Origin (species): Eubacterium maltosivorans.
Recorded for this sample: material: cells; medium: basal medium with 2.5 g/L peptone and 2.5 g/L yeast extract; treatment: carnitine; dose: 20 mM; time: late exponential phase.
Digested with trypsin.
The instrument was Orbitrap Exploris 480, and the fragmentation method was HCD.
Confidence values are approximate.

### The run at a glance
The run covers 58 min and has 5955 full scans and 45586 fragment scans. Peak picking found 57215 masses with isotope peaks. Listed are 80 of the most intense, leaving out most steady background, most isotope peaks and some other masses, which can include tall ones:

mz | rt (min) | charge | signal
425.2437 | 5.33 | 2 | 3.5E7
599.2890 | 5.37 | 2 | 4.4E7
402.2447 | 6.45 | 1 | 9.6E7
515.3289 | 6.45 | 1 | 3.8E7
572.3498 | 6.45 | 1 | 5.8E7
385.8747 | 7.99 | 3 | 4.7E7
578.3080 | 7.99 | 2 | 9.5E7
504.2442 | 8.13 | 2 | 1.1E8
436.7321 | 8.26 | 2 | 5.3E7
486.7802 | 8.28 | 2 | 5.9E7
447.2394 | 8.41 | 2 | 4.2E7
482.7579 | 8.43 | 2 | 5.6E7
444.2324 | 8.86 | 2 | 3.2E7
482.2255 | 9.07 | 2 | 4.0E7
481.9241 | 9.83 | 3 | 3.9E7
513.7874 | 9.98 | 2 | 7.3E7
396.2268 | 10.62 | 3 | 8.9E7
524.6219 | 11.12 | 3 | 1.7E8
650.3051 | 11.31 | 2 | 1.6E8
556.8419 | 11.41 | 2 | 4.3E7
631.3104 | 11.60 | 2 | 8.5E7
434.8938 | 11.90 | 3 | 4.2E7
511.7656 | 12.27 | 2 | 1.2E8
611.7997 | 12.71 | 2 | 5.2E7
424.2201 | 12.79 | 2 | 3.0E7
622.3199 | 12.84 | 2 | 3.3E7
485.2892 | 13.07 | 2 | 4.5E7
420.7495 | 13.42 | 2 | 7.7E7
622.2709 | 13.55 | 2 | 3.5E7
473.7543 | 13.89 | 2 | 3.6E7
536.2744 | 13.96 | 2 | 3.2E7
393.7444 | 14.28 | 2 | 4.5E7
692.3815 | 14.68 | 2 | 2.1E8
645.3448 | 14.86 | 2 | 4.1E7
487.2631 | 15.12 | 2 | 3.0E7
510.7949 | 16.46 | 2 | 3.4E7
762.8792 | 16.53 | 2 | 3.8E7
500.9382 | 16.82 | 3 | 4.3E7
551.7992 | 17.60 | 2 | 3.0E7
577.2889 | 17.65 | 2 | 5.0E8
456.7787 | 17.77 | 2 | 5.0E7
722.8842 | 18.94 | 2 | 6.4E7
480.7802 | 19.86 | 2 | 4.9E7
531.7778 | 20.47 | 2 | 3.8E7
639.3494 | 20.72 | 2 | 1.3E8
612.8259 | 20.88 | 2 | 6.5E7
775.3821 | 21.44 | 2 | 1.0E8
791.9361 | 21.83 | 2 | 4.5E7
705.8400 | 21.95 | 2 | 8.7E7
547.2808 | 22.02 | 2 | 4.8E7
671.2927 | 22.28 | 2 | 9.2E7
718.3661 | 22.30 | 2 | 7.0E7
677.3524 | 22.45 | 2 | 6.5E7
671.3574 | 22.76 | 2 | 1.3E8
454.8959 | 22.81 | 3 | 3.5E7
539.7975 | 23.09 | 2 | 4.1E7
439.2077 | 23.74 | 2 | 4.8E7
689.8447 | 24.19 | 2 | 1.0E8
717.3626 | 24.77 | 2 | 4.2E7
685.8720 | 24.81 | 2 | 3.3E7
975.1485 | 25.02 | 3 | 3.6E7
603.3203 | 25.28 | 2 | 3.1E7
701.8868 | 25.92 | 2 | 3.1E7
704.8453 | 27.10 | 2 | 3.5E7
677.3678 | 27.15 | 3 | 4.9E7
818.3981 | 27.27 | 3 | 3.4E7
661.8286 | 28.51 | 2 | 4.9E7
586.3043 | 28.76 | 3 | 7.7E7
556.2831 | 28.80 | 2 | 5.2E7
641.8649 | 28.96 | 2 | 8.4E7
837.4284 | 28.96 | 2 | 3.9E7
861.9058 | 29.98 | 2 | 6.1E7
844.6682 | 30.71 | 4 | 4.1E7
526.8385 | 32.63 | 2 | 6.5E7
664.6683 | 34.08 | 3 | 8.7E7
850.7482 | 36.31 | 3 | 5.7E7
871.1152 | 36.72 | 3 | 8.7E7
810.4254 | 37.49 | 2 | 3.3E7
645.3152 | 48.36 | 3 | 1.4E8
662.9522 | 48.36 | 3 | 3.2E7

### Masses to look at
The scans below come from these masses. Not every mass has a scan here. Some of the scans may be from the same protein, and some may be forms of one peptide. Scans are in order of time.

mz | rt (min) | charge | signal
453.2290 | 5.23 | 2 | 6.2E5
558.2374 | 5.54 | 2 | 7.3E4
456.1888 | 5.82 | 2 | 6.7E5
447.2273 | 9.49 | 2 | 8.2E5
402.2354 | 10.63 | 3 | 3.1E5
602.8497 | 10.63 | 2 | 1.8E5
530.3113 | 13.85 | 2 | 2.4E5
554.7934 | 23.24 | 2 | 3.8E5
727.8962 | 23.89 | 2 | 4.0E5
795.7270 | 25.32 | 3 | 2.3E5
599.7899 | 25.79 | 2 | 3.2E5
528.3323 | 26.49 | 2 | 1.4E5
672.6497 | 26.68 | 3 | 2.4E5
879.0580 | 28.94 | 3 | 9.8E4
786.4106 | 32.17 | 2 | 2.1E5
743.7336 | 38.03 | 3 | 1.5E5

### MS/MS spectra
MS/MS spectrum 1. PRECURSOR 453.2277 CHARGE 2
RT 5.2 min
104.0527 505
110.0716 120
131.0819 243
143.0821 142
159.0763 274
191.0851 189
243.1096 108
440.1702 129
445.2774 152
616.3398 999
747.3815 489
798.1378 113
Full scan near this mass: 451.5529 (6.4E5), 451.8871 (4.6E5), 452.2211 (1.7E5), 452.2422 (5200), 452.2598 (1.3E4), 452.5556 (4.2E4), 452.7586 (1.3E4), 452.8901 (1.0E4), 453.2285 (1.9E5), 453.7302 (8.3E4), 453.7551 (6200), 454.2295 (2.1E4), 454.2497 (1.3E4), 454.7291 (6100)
Peptide: ASMGNAQVK
Confidence: 90%
Protein: DUF4445 domain-containing protein (CPZ25_018680, A0A4P9CCF3)
Peak assignments:
616.34,y6
104.05,immonium M
747.38,y7
159.08,b2
131.08,a2
445.28,y4
243.11,GNA internal

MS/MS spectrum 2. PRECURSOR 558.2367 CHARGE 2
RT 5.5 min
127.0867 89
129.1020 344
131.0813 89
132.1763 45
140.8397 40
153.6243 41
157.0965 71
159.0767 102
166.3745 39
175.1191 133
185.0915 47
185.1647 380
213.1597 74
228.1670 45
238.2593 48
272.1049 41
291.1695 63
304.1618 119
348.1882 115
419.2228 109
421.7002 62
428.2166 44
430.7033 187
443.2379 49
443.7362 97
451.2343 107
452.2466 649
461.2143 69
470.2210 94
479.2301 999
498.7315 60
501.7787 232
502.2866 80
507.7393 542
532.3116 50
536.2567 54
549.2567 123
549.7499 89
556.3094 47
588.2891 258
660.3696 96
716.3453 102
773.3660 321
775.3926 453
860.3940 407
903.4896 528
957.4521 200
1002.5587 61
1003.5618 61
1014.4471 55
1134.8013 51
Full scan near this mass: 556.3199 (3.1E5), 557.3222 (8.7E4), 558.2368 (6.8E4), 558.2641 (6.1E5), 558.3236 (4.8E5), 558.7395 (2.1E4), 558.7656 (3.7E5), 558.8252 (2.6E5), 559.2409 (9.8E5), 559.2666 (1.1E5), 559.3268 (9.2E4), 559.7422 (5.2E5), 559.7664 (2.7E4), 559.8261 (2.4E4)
Peptide: none found
Some peaks fit a peptide that may have been co-isolated: IVKDQLAGSGK (2+), giving b2 213.16, y4 348.19, y5 419.22, y6 532.31, y7 660.37, y8 775.39, y9 903.49, y10 1002.56

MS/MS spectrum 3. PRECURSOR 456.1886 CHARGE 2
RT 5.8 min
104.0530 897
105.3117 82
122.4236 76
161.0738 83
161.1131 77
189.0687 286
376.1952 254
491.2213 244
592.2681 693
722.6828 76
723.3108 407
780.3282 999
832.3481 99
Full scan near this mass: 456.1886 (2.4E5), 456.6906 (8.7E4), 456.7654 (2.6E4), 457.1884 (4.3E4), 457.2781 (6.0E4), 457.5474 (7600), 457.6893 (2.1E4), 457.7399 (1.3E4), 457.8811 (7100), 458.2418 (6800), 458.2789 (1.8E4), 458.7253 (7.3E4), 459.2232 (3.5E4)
Peptide: MGMTDSNR
Confidence: 99%
Protein: DUF4445 domain-containing protein (CPZ25_018680, A0A4P9CCF3)
Peak assignments:
780.33,y7
104.05,immonium M
592.27,y5
723.31,y6
189.07,b2
376.20,y3
491.22,y4
161.07,a2

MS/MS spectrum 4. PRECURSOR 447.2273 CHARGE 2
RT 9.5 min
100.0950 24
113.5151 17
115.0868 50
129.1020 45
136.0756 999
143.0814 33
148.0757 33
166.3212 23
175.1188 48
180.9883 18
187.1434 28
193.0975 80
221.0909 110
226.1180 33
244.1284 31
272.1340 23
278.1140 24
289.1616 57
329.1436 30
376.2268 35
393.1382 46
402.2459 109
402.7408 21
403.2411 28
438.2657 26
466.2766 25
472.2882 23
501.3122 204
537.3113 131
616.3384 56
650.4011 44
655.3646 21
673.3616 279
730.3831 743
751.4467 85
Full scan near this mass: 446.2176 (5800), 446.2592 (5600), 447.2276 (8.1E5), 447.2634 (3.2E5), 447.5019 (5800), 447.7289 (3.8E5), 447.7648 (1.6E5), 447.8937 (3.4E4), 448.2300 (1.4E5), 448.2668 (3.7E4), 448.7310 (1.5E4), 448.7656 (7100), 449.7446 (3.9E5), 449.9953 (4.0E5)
Peptide: YGGDVINR
Confidence: 99%
Protein: DUF4445 domain-containing protein (CPZ25_018680, A0A4P9CCF3)
Peak assignments:
136.08,immonium Y
730.38,y7
673.36,y6
501.31,y4
221.09,b2
402.25,y3
193.10,a2
289.16,y2
616.34,y5
175.12,y1
393.14,b4
329.14,GGDV internal
278.11,b3
272.13,y2-NH3

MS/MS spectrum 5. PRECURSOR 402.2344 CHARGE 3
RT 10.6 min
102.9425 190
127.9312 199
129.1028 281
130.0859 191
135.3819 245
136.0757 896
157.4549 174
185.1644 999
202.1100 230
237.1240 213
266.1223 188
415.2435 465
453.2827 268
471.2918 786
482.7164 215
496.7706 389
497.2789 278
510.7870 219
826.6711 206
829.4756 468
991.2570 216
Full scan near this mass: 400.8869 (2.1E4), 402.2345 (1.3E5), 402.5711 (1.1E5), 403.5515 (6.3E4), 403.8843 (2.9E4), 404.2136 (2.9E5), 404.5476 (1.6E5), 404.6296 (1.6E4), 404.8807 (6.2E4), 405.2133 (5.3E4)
Peptide: IVYTEKPGGLK
Confidence: 90%
Protein: DUF4445 domain-containing protein (CPZ25_018680, A0A4P9CCF3)
Peak assignments:
185.16,a2
136.08,immonium Y
471.29,y5
829.48,y8
415.24,y8^2
496.77,y9^2
129.10,y1-H2O
130.09,y1-NH3

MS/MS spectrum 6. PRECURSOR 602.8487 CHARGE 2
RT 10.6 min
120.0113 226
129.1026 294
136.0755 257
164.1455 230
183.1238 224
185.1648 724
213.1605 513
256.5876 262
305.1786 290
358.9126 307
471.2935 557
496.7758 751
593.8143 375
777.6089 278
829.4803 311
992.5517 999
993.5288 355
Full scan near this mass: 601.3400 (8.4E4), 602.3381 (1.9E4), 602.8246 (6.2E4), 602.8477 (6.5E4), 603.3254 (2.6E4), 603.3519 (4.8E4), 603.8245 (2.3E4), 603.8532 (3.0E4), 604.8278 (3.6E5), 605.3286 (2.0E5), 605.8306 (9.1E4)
Same neutral mass as scan 5, at another charge and at about the same time. Recurring here: that scan's y5, y8 and y9^2.
Peptide: IVYTEKPGGLK
Confidence: 90%
Protein: DUF4445 domain-containing protein (CPZ25_018680, A0A4P9CCF3)
Peak assignments:
992.55,y9
496.78,y9^2
185.16,a2
471.29,y5
213.16,b2
829.48,y8
129.10,y1-H2O
136.08,immonium Y

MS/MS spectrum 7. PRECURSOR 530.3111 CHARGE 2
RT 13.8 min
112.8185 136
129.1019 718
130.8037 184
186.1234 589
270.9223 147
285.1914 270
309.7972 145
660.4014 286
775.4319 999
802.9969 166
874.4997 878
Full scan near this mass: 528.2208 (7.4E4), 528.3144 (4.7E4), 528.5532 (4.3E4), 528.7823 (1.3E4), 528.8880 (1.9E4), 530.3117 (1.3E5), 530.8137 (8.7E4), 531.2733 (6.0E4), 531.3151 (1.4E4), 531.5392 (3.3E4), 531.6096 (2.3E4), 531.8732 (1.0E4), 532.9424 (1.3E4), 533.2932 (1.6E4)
Peptide: GKVDALSLTR
Confidence: 90%
Protein: DUF4445 domain-containing protein (CPZ25_018680, A0A4P9CCF3)
Peak assignments:
775.43,y7
874.50,y8
186.12,b2
660.40,y6
285.19,b3

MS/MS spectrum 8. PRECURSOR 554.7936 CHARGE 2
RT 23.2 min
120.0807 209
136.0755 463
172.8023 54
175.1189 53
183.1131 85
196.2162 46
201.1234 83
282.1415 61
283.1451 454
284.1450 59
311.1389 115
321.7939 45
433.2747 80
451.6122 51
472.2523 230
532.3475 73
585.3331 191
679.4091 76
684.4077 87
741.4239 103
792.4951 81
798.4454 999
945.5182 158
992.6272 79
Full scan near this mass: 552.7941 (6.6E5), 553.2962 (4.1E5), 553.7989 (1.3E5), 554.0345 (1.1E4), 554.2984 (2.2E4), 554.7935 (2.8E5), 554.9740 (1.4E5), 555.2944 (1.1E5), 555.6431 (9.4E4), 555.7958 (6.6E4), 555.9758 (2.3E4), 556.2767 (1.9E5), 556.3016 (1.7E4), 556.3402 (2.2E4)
Peptide: YFGGVIPAER
Confidence: 99%
Protein: Methionine--tRNA ligase (metG, A0A4P9CBV5)
Peak assignments:
798.45,y8
136.08,immonium Y
283.15,a2
472.25,y4
120.08,immonium F
585.33,y5
945.52,y9
311.14,b2
741.42,y7
684.41,y6
175.12,y1
Probable second peptide in the scan: EVAANGESILFVGTKK (3+), giving y4 433.27, y5 532.35, y6 679.41, y7 792.50

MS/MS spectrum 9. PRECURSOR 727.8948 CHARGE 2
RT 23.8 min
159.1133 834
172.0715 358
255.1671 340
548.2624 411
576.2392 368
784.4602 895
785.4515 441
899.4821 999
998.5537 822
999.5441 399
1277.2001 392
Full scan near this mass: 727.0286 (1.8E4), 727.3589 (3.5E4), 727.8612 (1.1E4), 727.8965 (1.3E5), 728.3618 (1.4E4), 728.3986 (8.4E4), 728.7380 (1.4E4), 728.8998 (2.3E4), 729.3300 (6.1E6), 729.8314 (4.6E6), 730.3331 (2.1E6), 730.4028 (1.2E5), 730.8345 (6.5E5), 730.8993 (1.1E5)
Peptide: SVGNVVDPVELAQK
Confidence: 60%
Protein: Methionine--tRNA ligase (metG, A0A4P9CBV5), if the peptide is right
Peak assignments:
899.48,y8
784.46,y7
159.11,a2
998.55,y9
172.07,GN internal

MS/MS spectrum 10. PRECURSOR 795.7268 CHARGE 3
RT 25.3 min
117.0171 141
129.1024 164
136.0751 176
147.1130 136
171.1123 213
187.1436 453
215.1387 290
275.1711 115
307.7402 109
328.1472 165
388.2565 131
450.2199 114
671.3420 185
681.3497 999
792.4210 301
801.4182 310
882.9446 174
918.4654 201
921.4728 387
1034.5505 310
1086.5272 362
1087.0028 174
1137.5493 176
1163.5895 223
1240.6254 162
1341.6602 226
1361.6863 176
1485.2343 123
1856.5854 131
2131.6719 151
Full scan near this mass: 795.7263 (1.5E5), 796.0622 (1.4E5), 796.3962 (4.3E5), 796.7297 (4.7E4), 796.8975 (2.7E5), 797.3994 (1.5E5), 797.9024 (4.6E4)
Peptide: LTGYDAYFLTGTDEHGQKIQK
Confidence: 90%
Protein: Methionine--tRNA ligase (metG, A0A4P9CBV5)
Peak assignments:
187.14,a2
801.42,y14^2
792.42,y14-H2O^2
215.14,b2
1341.66,y12
918.47,y16^2
671.34,y12^2
136.08,immonium Y
882.94,y15^2
129.10,y1-H2O
1240.63,y11
147.11,y1
388.26,y3
275.17,y2

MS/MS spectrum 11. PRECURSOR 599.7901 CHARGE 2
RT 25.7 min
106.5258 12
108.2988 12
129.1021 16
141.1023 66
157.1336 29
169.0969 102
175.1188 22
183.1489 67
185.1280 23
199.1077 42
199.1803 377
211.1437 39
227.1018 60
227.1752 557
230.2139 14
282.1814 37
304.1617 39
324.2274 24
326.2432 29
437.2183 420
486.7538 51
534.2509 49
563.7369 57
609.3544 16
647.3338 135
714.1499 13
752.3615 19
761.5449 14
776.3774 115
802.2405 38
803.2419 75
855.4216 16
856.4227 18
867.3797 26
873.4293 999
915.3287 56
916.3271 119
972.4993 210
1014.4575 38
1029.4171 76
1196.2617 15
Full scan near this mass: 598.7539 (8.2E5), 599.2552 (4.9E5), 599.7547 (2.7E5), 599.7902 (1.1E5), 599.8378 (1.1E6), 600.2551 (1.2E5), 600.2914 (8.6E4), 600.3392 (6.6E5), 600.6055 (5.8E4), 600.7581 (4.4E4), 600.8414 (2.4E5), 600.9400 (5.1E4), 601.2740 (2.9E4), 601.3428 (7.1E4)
Peptide: IAFDEYDIGR
Confidence: 90%
Protein: DUF4445 domain-containing protein (CPZ25_018680, A0A4P9CCF3)
Peak assignments:
534.25,y9-H2O^2
1014.46,y8
157.13,a2
867.38,y7
185.13,b2
175.12,y1
752.36,y6
Probable second peptide in the scan: LIVPELTEER (2+), giving b2 227.18, y2 304.16, b3 326.24, y5 647.33, y6 776.38, y7 873.43, y8 972.50

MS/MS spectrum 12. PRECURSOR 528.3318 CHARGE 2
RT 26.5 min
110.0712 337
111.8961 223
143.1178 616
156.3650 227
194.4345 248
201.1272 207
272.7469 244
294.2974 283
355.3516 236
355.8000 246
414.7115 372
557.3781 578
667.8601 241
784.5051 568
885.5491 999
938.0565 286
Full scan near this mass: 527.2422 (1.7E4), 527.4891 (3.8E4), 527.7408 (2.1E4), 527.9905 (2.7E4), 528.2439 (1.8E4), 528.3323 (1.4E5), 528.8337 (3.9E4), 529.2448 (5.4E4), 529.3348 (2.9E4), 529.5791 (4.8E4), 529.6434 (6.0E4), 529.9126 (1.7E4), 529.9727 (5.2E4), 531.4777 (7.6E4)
Peptide: AVTGGLGLIVR
Confidence: 90%
Protein: DegV family protein (CPZ25_018650, A0A4P9CC38)
Peak assignments:
885.55,y9
143.12,a2
557.38,y5
784.51,y8

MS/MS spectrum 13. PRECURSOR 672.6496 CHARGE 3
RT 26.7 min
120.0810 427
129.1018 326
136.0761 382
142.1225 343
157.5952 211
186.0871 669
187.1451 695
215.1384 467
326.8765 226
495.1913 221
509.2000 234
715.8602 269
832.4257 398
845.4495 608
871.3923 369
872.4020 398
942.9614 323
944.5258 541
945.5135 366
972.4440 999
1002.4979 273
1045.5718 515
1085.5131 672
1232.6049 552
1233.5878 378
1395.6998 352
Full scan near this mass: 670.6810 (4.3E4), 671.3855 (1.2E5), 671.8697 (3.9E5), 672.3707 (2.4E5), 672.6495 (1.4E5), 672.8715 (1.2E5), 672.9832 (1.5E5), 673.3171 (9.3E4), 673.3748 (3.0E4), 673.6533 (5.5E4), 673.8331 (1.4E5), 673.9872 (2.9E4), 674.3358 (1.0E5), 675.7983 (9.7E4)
Relative to scan 10, this peptide measures about 369.23 Da lighter. Recurring here: that scan's b2. Shifted by that mass: scan 10's y11 to 871.39 (y8 here), y12 to 972.44 (y9 here).
Peptide: LTGYDAYFLTGTDEHGQK
Confidence: 90%
Protein: Methionine--tRNA ligase (metG, A0A4P9CBV5)
Peak assignments:
972.44,y9
187.15,a2
1085.51,y10
186.09,GQ internal
1232.60,y11
215.14,b2
120.08,immonium F
872.40,y8 13C
136.08,immonium Y
871.39,y8
129.10,y1-H2O

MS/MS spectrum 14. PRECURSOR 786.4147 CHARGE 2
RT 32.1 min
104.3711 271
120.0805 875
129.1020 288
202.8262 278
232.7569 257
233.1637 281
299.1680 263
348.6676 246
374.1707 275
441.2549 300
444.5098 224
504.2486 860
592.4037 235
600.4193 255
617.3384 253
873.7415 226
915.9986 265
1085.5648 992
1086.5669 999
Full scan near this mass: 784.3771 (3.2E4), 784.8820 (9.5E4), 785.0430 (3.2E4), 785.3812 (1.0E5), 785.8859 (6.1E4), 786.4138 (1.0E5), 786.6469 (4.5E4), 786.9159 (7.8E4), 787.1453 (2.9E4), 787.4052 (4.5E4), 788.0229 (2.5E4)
Peptide: EPFIPGVNTIPEMK
Confidence: 90%
Protein: DUF4445 domain-containing protein (CPZ25_018680, A0A4P9CCF3)
Peak assignments:
1086.57,y10 13C
1085.56,y10
120.08,immonium F
504.25,y4
129.10,y1-H2O
374.17,b3
617.34,y5

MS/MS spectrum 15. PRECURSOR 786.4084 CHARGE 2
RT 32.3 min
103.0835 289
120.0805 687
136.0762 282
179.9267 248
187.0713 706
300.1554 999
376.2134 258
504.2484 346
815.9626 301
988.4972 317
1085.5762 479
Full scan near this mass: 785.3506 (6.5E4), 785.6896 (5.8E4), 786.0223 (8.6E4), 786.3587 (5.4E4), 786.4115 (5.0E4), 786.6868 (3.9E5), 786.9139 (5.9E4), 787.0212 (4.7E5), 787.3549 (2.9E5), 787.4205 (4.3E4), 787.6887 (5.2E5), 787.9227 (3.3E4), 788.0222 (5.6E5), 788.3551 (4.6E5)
Peptide: EPFIPGVNTIPEMK
Confidence: 60%
Protein: DUF4445 domain-containing protein (CPZ25_018680, A0A4P9CCF3), if the peptide is right
Peak assignments:
120.08,immonium F
1085.58,y10
504.25,y4
988.50,y9

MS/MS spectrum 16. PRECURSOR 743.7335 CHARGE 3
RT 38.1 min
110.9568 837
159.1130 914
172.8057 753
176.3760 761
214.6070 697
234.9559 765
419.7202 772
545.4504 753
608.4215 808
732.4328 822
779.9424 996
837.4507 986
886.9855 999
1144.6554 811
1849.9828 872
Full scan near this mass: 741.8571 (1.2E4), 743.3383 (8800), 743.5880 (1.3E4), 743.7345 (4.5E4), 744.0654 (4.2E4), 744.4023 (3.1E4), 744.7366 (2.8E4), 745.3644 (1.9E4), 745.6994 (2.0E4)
Peptide: SVGNVVDPVELAQKYGVDALR
Confidence: 60%
Protein: Methionine--tRNA ligase (metG, A0A4P9CBV5), if the peptide is right
Peak assignments:
886.99,y16^2
779.94,y14^2
837.45,y15^2
159.11,a2

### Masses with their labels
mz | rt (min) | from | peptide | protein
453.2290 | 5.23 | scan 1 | ASMGNAQVK | DUF4445 domain-containing protein (A0A4P9CCF3)
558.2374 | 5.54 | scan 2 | unknown | -
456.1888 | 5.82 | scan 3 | MGMTDSNR | DUF4445 domain-containing protein (A0A4P9CCF3)
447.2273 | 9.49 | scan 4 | YGGDVINR | DUF4445 domain-containing protein (A0A4P9CCF3)
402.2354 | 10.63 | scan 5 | IVYTEKPGGLK | DUF4445 domain-containing protein (A0A4P9CCF3)
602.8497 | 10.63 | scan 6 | IVYTEKPGGLK | DUF4445 domain-containing protein (A0A4P9CCF3)
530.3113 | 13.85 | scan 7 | GKVDALSLTR | DUF4445 domain-containing protein (A0A4P9CCF3)
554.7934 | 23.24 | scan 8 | YFGGVIPAER | metG
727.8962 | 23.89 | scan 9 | SVGNVVDPVELAQK (uncertain) | metG, if the peptide is right
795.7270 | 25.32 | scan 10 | LTGYDAYFLTGTDEHGQKIQK | metG
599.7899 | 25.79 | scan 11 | IAFDEYDIGR | DUF4445 domain-containing protein (A0A4P9CCF3)
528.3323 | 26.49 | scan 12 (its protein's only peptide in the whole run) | AVTGGLGLIVR | DegV family protein (A0A4P9CC38) (rests on one peptide)
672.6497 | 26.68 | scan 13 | LTGYDAYFLTGTDEHGQK | metG
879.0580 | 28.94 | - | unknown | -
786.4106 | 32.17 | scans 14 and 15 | EPFIPGVNTIPEMK | DUF4445 domain-containing protein (A0A4P9CCF3)
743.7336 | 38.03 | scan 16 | SVGNVVDPVELAQKYGVDALR (uncertain) | metG, if the peptide is right

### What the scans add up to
- Scans 1, 3, 4, 5, 6, 7, 11 and 14: 7 peptides of DUF4445 domain-containing protein (CPZ25_018680, A0A4P9CCF3). These scans cover residues 55-64, 124-131, 242-269, 324-337 and 485-494 of its 641 residues. Scan 15 may belong here too.
- Scans 8, 10 and 13: 3 peptides of Methionine--tRNA ligase (metG, A0A4P9CBV5). These scans cover residues 40-60 and 369-378 of its 647 residues. Scans 9 and 16 may belong here too.